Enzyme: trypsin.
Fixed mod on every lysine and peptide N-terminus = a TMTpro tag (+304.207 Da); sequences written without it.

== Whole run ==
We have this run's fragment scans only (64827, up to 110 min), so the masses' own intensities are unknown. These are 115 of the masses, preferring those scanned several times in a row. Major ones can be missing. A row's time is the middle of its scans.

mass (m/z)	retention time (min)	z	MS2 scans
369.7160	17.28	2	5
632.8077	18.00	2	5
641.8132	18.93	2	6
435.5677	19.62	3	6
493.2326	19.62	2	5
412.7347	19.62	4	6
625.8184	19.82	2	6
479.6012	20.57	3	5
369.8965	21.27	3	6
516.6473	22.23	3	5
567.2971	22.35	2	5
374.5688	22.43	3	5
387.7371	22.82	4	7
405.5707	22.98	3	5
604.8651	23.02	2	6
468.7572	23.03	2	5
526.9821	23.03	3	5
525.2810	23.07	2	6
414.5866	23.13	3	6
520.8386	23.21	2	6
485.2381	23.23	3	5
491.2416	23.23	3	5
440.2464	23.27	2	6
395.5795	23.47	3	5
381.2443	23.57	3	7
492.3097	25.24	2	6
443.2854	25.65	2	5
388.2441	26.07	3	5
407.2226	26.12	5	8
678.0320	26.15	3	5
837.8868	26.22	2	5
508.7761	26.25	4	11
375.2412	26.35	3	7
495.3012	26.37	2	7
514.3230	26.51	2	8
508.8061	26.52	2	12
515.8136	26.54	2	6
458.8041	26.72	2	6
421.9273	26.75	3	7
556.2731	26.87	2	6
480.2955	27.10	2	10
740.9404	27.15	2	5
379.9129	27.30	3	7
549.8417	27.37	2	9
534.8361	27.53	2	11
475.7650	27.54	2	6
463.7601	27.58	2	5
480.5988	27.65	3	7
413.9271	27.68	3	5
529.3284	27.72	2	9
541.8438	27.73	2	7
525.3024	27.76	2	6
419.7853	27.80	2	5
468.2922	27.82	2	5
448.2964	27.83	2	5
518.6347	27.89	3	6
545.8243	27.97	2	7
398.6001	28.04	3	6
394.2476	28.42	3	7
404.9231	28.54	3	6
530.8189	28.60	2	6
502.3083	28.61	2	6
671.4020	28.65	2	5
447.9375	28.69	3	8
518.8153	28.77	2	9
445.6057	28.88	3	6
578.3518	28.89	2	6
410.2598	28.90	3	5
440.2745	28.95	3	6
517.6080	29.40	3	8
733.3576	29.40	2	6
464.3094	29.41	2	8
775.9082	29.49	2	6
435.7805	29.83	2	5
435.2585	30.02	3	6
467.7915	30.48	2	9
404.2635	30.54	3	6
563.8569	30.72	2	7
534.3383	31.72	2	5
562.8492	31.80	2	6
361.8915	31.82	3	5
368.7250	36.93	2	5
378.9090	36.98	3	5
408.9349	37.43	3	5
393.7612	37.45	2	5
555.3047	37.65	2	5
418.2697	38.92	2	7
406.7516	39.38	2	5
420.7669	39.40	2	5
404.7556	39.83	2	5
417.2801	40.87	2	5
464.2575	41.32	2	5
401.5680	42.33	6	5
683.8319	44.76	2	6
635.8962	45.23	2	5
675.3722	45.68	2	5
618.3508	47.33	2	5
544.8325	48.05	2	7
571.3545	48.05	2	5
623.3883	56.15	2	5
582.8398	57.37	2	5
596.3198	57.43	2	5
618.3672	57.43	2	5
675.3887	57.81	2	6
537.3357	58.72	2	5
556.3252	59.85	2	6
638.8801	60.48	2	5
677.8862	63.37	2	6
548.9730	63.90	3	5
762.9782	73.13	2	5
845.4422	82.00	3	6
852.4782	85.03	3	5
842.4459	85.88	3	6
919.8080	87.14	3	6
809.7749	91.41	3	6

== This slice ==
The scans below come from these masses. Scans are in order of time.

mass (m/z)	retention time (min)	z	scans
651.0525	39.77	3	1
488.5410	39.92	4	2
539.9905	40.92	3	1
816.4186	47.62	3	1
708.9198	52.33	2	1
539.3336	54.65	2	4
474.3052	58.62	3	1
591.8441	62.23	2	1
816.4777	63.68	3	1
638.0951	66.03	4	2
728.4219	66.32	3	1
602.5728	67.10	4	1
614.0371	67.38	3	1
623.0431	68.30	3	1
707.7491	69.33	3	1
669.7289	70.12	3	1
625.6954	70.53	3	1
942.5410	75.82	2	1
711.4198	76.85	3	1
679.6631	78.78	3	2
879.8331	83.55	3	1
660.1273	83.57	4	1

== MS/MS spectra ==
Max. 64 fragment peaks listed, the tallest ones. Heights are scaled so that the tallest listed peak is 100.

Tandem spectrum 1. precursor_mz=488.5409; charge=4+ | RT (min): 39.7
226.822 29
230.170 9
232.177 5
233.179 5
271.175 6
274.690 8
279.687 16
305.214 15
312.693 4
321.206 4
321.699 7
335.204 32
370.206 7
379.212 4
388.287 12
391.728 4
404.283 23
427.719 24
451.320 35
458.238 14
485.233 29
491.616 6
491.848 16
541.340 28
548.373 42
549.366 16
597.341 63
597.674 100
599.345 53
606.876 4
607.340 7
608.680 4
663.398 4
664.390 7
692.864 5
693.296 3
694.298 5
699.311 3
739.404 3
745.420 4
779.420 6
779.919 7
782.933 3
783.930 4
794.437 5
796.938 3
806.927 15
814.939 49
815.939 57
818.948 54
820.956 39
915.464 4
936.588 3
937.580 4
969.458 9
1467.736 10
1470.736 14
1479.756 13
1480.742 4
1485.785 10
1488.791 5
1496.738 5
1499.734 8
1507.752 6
Leading candidate: YRDDDKVK
Confidence in the match: 0.99
Fragment assignments: y1 451.320; b5++ 485.233; b4++ 427.719; y4++ 549.366; y3++ 491.848; tag ion 305.214; b5 969.458; b3++ 370.206; y6++ 664.390; b6-NH3++ 692.864; b2++ 312.693; y5++ 606.876; b3 739.404

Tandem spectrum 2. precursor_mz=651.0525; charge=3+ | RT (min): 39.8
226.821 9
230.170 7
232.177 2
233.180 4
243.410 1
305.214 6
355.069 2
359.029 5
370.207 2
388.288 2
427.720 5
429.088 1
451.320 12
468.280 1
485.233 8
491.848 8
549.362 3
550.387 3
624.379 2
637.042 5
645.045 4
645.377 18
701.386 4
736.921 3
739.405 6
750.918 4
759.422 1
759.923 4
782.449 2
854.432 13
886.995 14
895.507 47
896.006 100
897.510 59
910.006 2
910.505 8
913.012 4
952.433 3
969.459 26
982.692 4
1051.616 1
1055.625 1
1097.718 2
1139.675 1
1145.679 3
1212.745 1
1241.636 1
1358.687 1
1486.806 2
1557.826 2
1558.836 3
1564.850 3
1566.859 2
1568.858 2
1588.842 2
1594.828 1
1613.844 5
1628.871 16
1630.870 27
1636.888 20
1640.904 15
Same neutral mass as scan 1, at another charge and at about the same time. Recurring here: scan 1's b3, b3++, b4++, b5, b5++, y1, y3++ and y4++.
Leading candidate: YRDDDKVK
Confidence in the match: 0.99
Fragment assignments: b5 969.459; parent-NH3+++ 645.377; b4 854.432; y1 451.320; y3++ 491.848; b5++ 485.233; b3 739.405; tag ion 305.214; b4++ 427.720; b7++ 750.918; b6++ 701.386; parent-H2O+++ 645.045; y3 982.692; y4++ 549.362; y2 550.387; b5-NH3 952.433; b2 624.379; b3++ 370.207; y4 1097.718; b1 468.280; y5 1212.745

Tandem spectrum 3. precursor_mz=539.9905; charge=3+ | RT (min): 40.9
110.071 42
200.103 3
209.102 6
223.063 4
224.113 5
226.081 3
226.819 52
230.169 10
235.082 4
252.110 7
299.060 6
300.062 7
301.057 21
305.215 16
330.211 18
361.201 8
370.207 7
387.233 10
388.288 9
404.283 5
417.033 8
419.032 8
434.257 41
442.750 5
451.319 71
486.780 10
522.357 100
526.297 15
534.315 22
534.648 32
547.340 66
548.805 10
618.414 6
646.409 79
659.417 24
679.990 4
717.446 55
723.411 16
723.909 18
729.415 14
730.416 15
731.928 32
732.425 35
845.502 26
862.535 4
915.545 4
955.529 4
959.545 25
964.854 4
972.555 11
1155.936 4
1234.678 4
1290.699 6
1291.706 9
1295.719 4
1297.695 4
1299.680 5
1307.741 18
Leading candidate: ELVAQNHAK
Confidence in the match: 0.99
Fragment assignments: y2 522.357; b3 646.409; y1 451.319; b2 547.340; b4 717.446; immonium H 110.071; b1 434.257; parent-NH3+++ M+1 534.648; b5 845.502; b6 959.545; y3 659.417; parent-NH3+++ 534.315; y3++ 330.211; tag ion 305.215; y6 972.555; y4++ 387.233; b7++ 548.805; y6++ 486.780; internal-NH 252.110; a3 618.414; internal-HA 209.102; y5-NH3++ 442.750; internal-NH-CO 224.113; y6-NH3 955.529; internal-AQ 200.103

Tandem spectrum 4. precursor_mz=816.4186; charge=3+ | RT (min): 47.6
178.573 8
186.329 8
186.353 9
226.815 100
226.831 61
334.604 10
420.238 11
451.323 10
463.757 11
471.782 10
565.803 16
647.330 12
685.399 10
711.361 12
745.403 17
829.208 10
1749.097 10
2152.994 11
Leading candidate: NPSVHSFGYQQSDTSGK
Confidence in the match: 0.90
Fragment assignments: b8++ 565.803; b9++ 647.330; b10++ 711.361; b6++ 463.757; b5++ 420.238; y1 451.323

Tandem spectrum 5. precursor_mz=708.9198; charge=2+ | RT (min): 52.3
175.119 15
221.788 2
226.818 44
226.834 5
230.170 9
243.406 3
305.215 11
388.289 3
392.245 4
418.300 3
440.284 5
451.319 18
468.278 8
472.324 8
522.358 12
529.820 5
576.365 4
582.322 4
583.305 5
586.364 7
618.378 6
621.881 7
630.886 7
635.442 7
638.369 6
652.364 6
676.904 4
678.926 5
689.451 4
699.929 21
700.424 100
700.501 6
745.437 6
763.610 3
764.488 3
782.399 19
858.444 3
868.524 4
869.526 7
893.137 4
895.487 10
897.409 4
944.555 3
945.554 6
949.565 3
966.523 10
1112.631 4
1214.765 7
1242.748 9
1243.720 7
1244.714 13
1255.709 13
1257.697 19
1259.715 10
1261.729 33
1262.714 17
Leading candidate: YENALAK
Confidence in the match: 0.30
Not ruled out: NYEAIAK - 0.05
The evidence is split between these peptides.
Fragment assignments, assuming the first: b4 782.399; y1 451.319; y2 522.358; tag ion 305.215; b5 895.487; b6 966.523; b1 468.278; y3 635.442; a1 440.284; y4-NH3 689.451; y6 949.565

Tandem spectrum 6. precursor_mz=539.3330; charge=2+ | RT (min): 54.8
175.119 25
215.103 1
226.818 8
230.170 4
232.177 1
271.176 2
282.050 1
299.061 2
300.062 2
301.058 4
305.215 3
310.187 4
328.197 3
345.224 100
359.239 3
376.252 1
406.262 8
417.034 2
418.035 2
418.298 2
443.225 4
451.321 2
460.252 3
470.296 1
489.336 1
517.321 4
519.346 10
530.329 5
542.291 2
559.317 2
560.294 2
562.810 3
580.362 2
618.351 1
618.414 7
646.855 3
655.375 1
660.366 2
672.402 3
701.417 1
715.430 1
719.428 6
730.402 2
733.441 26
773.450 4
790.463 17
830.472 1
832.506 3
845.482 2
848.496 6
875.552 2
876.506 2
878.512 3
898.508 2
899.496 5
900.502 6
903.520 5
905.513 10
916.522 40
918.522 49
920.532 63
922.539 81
Leading candidate: TLVDGIR
Confidence in the match: 0.99
Fragment assignments: y3 345.224; b4 733.441; y1 175.119; b5 790.463; b2 519.346; b1 406.262; b3 618.414; parent-H2O++ 530.329; y4-NH3 443.225; y6 672.402; y4 460.252; tag ion 305.215; y3-NH3 328.197; y5 559.317; y5-NH3 542.291; y2-NH3 271.176; y6-NH3 655.375; b4-H2O 715.430
Likely also present: LATELAR, charge 2, m/z 539.33; its peaks: y3 359.239; b2 489.336; y6 660.366; b4 719.428; b5 832.506

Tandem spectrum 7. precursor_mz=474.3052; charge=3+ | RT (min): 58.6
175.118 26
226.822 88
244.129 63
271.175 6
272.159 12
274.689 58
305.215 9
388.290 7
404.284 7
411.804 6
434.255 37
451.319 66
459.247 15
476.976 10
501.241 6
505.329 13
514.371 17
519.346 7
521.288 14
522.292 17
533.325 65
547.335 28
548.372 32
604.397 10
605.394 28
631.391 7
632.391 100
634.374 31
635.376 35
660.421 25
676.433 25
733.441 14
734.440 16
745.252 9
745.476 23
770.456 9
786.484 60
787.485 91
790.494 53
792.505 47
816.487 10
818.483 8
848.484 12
Leading candidate: EVVIAGPK
Confidence in the match: 0.99
Fragment assignments: b3 632.391; y1 451.319; b2 533.325; y2++ 274.689; b1 434.255; y2 548.372; y3 605.394; y4 676.433; b4 745.476; a2 505.329; a3 604.397; tag ion 305.215

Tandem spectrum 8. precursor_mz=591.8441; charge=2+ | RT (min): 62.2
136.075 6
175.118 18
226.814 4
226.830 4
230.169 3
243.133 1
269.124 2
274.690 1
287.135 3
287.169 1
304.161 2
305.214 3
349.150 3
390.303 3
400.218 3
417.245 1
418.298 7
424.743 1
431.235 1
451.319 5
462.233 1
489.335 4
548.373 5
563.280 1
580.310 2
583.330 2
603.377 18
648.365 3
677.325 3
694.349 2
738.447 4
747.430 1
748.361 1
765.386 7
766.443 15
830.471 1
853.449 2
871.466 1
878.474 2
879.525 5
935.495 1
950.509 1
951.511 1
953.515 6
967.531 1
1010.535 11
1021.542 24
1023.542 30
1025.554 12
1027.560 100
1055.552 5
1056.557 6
Leading candidate: IANYLER
Confidence in the match: 0.99
Fragment assignments: b3 603.377; y1 175.118; b4 766.443; b1 418.298; y6 765.386; immonium Y 136.075; b5 879.525; b2 489.335; a4 738.447; tag ion 305.214; a1 390.303; internal-ANY 349.150; y2-NH3 287.135; y5-NH3 677.325; y3-NH3 400.218; y4 580.310; parent-NH3++ 583.330; y5 694.349; y2 304.161; y4-NH3 563.280; internal-ANYL 462.233; y6-NH3 748.361; y3 417.245

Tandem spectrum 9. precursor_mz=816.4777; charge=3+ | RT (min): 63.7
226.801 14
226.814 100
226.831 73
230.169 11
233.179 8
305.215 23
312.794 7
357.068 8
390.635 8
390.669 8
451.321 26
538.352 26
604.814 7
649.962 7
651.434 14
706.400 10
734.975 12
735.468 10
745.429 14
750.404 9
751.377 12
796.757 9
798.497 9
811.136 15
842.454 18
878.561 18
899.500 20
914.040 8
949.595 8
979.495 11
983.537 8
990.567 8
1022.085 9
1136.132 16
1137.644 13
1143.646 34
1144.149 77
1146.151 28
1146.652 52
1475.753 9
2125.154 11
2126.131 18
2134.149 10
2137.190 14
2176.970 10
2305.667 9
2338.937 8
Leading candidate: TSEEVEKSANLLSK
Confidence in the match: 0.99
Fragment assignments: y2 538.352; y1 451.321; tag ion 305.215; b10++ 842.454; y5 878.561; y3 651.434; y8++ 734.975; b4 751.377; b6 979.495; b7++ 706.400; y6 949.595

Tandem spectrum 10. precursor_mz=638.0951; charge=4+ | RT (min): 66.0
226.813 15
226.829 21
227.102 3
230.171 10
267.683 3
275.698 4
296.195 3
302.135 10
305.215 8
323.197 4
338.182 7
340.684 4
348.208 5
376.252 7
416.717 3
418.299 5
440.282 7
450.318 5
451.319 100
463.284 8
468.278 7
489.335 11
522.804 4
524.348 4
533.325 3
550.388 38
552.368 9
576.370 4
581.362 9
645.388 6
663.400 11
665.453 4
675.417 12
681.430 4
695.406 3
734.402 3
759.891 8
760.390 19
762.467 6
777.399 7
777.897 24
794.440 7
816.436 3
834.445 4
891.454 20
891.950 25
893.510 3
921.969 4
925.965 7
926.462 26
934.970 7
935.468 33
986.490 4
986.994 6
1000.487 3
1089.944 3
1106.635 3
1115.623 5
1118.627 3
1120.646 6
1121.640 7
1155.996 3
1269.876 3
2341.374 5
Leading candidate: ASLSVYNNREDIDSMVK
Confidence in the match: 0.99
Fragment assignments: y1 451.319; y2 550.388; y13-NH3++ 935.468; b14-NH3++ 926.462; b13++ M+1 891.950; b13++ 891.454; b4 663.400; tag ion 305.215; b2 463.284; b14++ 934.970; b14-H2O++ 925.965; b1 376.252; b11++ 777.399; b5 762.467; b4-H2O 645.388; y3 681.430; b3 576.370; y2++ 275.698; b15++ 1000.487

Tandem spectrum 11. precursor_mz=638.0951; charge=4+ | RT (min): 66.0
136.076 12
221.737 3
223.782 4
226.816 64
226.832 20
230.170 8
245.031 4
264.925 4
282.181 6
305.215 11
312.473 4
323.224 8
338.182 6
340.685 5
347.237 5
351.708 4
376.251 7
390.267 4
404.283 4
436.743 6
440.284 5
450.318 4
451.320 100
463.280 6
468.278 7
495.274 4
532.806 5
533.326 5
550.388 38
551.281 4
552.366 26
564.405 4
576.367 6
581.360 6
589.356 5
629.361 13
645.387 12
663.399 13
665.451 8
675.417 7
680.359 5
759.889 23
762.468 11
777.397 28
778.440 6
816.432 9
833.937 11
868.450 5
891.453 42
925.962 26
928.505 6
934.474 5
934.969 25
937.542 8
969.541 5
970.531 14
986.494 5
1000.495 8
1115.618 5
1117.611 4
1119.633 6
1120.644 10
Same precursor as scan 10 and at about the same time. Recurring here: scan 10's b4, b5, b11++, b13++, b14++, b15++, y1 and y2.
Leading candidate: ASLSVYNNREDIDSMVK
Confidence in the match: 0.99
Fragment assignments: y1 451.320; b13++ 891.453; y2 550.388; b11++ 777.397; b14-H2O++ 925.962; b14++ 934.969; b4 663.399; immonium Y 136.076; b4-H2O 645.387; tag ion 305.215; b12++ 833.937; b5 762.468; b15++ 1000.495; b1 376.251; b3 576.367; b2 463.280

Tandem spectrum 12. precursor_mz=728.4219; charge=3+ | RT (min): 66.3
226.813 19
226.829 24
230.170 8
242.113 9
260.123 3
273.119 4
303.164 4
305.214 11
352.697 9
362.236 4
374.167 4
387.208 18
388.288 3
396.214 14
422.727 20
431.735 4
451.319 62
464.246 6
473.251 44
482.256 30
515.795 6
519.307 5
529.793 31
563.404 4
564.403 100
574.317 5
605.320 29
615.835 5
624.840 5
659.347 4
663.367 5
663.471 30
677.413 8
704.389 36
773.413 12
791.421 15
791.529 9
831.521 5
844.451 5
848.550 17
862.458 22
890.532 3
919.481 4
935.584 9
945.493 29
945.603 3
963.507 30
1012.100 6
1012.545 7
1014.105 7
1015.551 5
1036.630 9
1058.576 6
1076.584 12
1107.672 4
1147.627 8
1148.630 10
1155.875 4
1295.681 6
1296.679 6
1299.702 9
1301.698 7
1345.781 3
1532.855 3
Leading candidate: GQDVSATLATSGQVLK
Confidence in the match: 0.99
Fragment assignments: y2 564.403; y1 451.319; b4 704.389; y3 663.471; b7 963.507; b7-H2O 945.493; b3 605.320; b6 862.458; y5 848.550; b5 791.421; b8 1076.584; b5-H2O 773.413; tag ion 305.214; b9 M+1 1148.630; internal-SAT-H2O 242.113; y6 935.584; y7 1036.630; y4 791.529; b9 1147.627; b8-H2O 1058.576; b6-H2O 844.451; y5-NH3 831.521; y8 1107.672; b1 362.236; internal-TSGQ 374.167; internal-SGQ 273.119; internal-SAT 260.123

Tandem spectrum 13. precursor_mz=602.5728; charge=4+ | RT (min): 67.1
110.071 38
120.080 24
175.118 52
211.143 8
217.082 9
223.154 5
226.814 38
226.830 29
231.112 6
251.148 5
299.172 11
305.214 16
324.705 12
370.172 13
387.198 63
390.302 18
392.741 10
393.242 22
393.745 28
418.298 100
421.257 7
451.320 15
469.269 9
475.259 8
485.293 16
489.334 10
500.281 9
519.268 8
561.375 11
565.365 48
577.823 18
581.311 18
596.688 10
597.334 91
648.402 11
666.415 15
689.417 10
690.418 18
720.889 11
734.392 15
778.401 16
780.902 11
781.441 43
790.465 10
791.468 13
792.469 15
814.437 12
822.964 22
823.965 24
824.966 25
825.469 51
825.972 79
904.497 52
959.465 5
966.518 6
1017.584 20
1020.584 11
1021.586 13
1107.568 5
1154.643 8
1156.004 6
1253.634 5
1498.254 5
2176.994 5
Leading candidate: IFTDAN[Deamidated]GTQHIGLHPIPDR
Confidence in the match: 0.90
Fragment assignments: b1 418.298; y5 597.334; y3 387.198; y8 904.497; y1 175.118; b2 565.365; b4 781.441; immonium H 110.071; immonium F 120.080; y9 1017.584; a1 390.302; y10++ 577.823; tag ion 305.214; y14++ 778.401; y6 734.392; b3 666.415; y3-NH3 370.172; b12++ 780.902; b3-H2O 648.402; y5++ 299.172; y13++ 720.889; y4 500.281; internal-TD 217.082; y14+++ 519.268; y10 1154.643; internal-PI 211.143; internal-HIGL 421.257; b9 1253.634; internal-HI-CO 223.154; internal-HI 251.148; b8-H2O 1107.568

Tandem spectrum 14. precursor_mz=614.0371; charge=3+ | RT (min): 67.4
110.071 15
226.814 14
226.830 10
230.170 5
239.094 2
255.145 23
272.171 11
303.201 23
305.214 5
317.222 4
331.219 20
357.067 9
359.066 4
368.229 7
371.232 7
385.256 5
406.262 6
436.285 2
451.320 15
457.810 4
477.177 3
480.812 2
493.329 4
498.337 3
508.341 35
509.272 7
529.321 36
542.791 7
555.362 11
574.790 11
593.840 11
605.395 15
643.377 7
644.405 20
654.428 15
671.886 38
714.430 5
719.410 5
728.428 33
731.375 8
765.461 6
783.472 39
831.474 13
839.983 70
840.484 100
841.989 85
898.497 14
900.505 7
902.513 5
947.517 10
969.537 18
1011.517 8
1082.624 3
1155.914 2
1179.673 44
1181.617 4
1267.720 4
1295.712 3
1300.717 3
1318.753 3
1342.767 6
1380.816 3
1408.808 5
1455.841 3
Leading candidate: TVRPIAN[Deamidated]EVGILPR
Confidence in the match: 0.85
Not ruled out: TVRPIAN[Deamidated]EVGLLPR - 0.15
Leucine and isoleucine cannot be told apart here.
Fragment assignments, assuming the first: y11 1179.673; y7 783.472; b10++ 671.886; b7++ 529.321; b11++ 728.428; y2-NH3 255.145; b3-NH3 644.405; b3++ 331.219; y9 969.537; y6 654.428; y8 898.497; y5 555.362; y2 272.171; b8++ 593.840; b4-NH3++ 371.232; b9++ 643.377; y3-NH3 368.229; y7-H2O 765.461; b10 1342.767; b1 406.262; y3 385.256; tag ion 305.214; b9-H2O 1267.720; y12-NH3 1318.753; y4 498.337; y10 1082.624; b11 1455.841; b5++ 436.285

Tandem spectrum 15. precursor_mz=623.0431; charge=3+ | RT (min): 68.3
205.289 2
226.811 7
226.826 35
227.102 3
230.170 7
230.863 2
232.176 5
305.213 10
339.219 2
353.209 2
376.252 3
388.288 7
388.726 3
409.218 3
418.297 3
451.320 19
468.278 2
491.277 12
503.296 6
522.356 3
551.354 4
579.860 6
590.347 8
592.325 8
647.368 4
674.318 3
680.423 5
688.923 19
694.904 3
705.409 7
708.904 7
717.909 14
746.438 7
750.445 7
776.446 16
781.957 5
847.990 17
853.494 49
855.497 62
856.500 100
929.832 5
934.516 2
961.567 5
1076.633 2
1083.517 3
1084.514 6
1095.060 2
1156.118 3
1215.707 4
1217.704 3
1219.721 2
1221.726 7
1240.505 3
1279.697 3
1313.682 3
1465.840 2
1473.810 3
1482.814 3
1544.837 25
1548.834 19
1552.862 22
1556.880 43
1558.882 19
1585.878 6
Leading candidate: ADTLAILREEK
Confidence in the match: 0.99
Fragment assignments: y9++ 688.923; y1 451.320; b5 776.446; b2 491.277; tag ion 305.213; b3 592.325; b10++ 708.904; y10++ 746.438; b4 705.409; b8++ 579.860; y5-NH3 961.567; b1 376.252

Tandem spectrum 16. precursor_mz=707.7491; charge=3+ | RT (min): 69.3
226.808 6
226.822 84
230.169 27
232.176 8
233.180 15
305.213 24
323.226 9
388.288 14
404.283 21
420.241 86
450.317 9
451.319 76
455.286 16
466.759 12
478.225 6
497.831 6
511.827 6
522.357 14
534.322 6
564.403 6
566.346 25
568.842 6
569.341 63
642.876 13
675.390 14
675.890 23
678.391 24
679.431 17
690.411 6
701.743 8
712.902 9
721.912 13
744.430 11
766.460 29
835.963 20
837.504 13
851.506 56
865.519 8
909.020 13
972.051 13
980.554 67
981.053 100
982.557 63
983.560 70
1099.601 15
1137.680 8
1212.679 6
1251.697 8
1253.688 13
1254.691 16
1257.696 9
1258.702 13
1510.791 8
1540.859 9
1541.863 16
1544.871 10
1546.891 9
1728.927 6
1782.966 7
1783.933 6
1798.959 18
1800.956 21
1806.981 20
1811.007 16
Leading candidate: N[Deamidated]GKIDFASLDK
Confidence in the match: 0.99
Fragment assignments: b1 420.241; y1 451.319; b5++ 569.341; y10++ 851.506; y4 766.460; y2 566.346; tag ion 305.213; b7++ 678.391; b10++ 835.963; y3 679.431; b3++ 455.286; y7 1099.601; y5 837.504; b8++ 721.912; b6++ 642.876; b8-H2O++ 712.902; b5 1137.680; parent-H2O+++ 701.743; y8 1212.679; b4++ 511.827

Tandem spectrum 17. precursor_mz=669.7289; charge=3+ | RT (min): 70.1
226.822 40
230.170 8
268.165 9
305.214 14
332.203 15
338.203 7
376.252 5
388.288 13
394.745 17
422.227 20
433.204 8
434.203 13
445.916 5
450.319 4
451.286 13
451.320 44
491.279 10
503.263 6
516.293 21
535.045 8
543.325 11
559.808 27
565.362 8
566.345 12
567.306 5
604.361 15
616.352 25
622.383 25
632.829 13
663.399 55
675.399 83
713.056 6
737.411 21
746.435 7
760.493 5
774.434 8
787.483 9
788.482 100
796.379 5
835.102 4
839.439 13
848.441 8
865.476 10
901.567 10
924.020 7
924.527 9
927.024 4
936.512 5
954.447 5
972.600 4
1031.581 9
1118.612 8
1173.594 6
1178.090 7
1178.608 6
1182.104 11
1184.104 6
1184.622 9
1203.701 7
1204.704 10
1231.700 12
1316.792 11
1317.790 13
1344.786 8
Leading candidate: VRENLDSLIPDK
Confidence in the match: 0.99
Fragment assignments: y3 663.399; y1 451.320; b7++ 559.808; b8++ 616.352; b6++ 516.293; y3++ 332.203; tag ion 305.214; a9 M+1 1317.790; y2 566.345; b8 1231.700; a9 1316.792; y8 1204.704; b6 1031.581; b7 1118.612; b9 1344.786; a8 1203.701

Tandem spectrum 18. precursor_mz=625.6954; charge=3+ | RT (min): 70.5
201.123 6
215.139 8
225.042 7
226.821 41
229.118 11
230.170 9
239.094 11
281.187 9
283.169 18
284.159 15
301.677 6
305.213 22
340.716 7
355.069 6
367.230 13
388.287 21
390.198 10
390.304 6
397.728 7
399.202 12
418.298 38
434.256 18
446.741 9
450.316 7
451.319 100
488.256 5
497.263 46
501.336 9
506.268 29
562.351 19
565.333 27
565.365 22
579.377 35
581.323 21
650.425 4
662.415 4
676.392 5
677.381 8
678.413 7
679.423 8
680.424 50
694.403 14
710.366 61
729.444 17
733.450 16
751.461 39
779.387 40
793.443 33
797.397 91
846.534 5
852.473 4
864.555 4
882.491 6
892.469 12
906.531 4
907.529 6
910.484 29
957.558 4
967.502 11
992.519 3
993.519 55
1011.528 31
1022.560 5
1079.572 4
Leading candidate: EFESITIATQK
Confidence in the match: 0.99
Fragment assignments: y1 451.319; b4 797.397; b3 710.366; b6-H2O 993.519; y3 680.424; b4-H2O 779.387; y4 751.461; y2 579.377; b6 1011.528; b5 910.484; tag ion 305.213; b2 581.323; y2-NH3 562.351; b1 434.256; y4-H2O 733.450; y4-H2O++ 367.230; b5-H2O 892.469; internal-IT 215.139; y3++ 340.716; a5 882.491; internal-SI 201.123; y5-H2O 846.534; y3-H2O 662.415
Likely also present: IM[Oxidation]IDLDGTENK, charge 3, m/z 625.01; its peaks: b2 565.333; y2 565.365; b3 678.413; y3 694.403; b4 793.443; y5 852.473; b5 906.531; y6 967.502

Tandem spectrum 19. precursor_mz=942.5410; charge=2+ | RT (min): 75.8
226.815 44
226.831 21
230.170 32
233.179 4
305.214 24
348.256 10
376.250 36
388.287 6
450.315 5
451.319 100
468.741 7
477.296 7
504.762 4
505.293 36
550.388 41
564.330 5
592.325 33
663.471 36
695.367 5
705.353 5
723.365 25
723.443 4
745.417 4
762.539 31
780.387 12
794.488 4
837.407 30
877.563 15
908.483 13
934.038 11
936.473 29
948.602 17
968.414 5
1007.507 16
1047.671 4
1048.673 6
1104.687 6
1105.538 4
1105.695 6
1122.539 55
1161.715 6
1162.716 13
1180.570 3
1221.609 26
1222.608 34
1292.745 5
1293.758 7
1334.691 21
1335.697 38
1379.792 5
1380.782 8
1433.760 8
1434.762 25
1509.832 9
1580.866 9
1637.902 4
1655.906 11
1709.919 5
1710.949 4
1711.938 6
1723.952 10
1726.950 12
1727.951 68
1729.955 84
Leading candidate: AESMGGVADVLVK
Confidence in the match: 0.99
Fragment assignments: y1 451.319; b9 1122.539; y2 550.388; y3 663.471; b1 376.250; b2 505.293; b10 M+1 1222.608; b3 592.325; y4 762.539; b6 837.407; b7 936.473; b10 1221.609; b4 723.365; tag ion 305.214; b11 1334.691; y6 948.602; b8 1007.507; y5 877.563; a7 908.483; b5 780.387; a1 348.256; b12 1433.760; a2 477.296; y10 M+1 1293.758; y8 M+1 1105.695; y9 1161.715; y8 1104.687; a4 695.367; a3 564.330; b4-H2O 705.353; y11 1379.792; y10 1292.745; y7 1047.671

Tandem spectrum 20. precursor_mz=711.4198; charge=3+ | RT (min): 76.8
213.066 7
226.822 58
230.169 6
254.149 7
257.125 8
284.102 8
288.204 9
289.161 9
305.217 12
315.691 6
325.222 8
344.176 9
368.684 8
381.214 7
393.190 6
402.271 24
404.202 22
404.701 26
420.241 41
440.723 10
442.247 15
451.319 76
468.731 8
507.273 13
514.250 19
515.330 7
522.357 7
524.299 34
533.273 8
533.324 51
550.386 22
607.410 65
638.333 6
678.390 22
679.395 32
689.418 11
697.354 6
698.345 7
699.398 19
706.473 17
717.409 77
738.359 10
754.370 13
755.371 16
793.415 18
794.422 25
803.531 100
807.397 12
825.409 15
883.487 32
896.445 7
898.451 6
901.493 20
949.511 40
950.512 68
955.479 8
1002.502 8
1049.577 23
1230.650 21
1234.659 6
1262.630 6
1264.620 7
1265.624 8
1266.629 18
Leading candidate: DIPSPSITDVPVGVK
Confidence in the match: 0.99
Fragment assignments: y5 803.531; b4 717.409; y1 451.319; y3 607.410; b2 533.324; b1 420.241; b6-H2O 883.487; y5++ 402.271; y2 550.386; b9 1230.650; b6 901.493; internal-PSITD 514.250; b4-H2O 699.398; y4 706.473; a4 689.418; internal-PVG 254.149

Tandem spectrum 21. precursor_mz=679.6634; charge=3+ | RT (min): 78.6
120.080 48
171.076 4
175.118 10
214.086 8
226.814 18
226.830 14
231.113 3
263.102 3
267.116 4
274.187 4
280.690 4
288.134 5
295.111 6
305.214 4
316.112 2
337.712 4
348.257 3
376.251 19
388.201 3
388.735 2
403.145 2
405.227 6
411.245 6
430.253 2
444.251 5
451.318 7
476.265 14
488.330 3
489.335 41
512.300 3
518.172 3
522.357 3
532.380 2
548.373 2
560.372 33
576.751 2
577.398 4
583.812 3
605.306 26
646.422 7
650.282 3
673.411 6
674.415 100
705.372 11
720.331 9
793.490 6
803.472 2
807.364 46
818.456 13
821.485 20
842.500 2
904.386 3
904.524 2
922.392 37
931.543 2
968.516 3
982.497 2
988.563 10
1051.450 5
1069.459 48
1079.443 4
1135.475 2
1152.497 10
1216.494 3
Leading candidate: ALANFM[Oxidation]FDSDEAMVR
Confidence in the match: 0.99
Fragment assignments: b4 674.415; y9 1069.459; immonium F 120.080; y7 807.364; b2 489.335; y8 922.392; b3 560.372; y5 605.306; b5 821.485; b1 376.251; y4 476.265; y10-CH4SO 1152.497; y1 175.118; y6 720.331; a4 646.422; a5 793.490; internal-FM[Oxidation] 295.111; y3 405.227; y9-H2O 1051.450; y2 274.187; internal-FM[Oxidation]-CO 267.116; tag ion 305.214; b6 968.516; a1 348.257; y3-NH3 388.201; y10 1216.494; internal-FD 263.102; y8-H2O 904.386; a3 532.380; internal-SDEA 403.145; b6-CH4SO 904.524; internal-DEA 316.112; b5-H2O 803.472

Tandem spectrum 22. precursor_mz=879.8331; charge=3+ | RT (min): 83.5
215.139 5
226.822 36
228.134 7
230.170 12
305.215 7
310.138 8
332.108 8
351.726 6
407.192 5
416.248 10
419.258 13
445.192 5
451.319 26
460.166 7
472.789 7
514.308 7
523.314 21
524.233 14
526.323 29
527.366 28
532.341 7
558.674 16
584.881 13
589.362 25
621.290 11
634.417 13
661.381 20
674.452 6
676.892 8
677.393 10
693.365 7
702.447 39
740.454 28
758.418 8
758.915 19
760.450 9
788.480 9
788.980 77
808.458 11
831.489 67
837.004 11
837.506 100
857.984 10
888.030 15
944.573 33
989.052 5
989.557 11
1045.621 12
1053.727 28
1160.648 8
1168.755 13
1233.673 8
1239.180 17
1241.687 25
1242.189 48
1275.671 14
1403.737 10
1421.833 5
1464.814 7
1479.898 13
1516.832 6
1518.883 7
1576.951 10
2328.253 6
Leading candidate: GALDVGATAINEEMKLAAVR
Confidence in the match: 0.55
Not ruled out: GALDVAGTAINEEMKLAAVR - 0.05
The peaks leave doubt about the order of one residue pair.
Fragment assignments, assuming the first: b4 661.381; b8 989.557; b5 760.450; y10 1464.814; tag ion 305.215; y16++ 989.052
Likely also present: NLGIELTDDQLNITPPPDVNGLKK, charge 4, m/z 880.00; its peaks: y1 451.319; b2 532.341; b3 589.362; b4 702.447; b5 831.489; b6 944.573; b7 1045.621; y4 1053.727; b8 1160.648; b9 1275.671; b10 1403.737

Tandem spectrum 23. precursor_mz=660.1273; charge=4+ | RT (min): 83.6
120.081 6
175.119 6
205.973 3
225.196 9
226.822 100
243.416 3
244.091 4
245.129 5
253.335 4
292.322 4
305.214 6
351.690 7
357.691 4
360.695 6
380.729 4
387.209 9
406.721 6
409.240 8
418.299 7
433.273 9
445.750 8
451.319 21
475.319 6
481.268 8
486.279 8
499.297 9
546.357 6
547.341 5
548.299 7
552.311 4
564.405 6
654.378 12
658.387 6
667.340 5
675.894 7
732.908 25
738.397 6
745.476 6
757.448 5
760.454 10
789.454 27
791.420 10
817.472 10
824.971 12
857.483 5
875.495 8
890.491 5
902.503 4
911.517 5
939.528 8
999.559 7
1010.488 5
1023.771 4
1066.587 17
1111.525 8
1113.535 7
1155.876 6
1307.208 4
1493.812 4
Leading candidate: GALDVGATAINEEMKLAAVR
Confidence in the match: 0.99
Fragment assignments: y11++ 789.454; y10++ 732.908; y12++ 824.971; b5 760.454; b6 817.472; b2 433.273; y15++ 939.528; y13++ 875.495; y9++ 675.894; y1 175.119; tag ion 305.214; b3 546.357; y14-NH3++ 902.503

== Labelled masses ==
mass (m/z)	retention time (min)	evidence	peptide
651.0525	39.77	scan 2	YRDDDKVK
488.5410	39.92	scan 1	YRDDDKVK
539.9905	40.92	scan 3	ELVAQNHAK
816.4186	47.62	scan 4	NPSVHSFGYQQSDTSGK
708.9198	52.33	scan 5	YENALAK (only a guess)
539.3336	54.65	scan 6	TLVDGIR
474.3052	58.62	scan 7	EVVIAGPK
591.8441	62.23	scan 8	IANYLER
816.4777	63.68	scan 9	TSEEVEKSANLLSK
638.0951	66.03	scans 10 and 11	ASLSVYNNREDIDSMVK
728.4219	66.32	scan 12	GQDVSATLATSGQVLK
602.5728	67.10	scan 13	IFTDAN[Deamidated]GTQHIGLHPIPDR
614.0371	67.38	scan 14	TVRPIAN[Deamidated]EVGILPR
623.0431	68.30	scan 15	ADTLAILREEK
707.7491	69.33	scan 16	N[Deamidated]GKIDFASLDK
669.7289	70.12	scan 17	VRENLDSLIPDK
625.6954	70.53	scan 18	EFESITIATQK
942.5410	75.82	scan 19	AESMGGVADVLVK
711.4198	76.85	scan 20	DIPSPSITDVPVGVK
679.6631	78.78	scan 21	ALANFM[Oxidation]FDSDEAMVR
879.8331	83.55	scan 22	GALDVGATAINEEMKLAAVR (uncertain)
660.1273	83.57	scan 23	GALDVGATAINEEMKLAAVR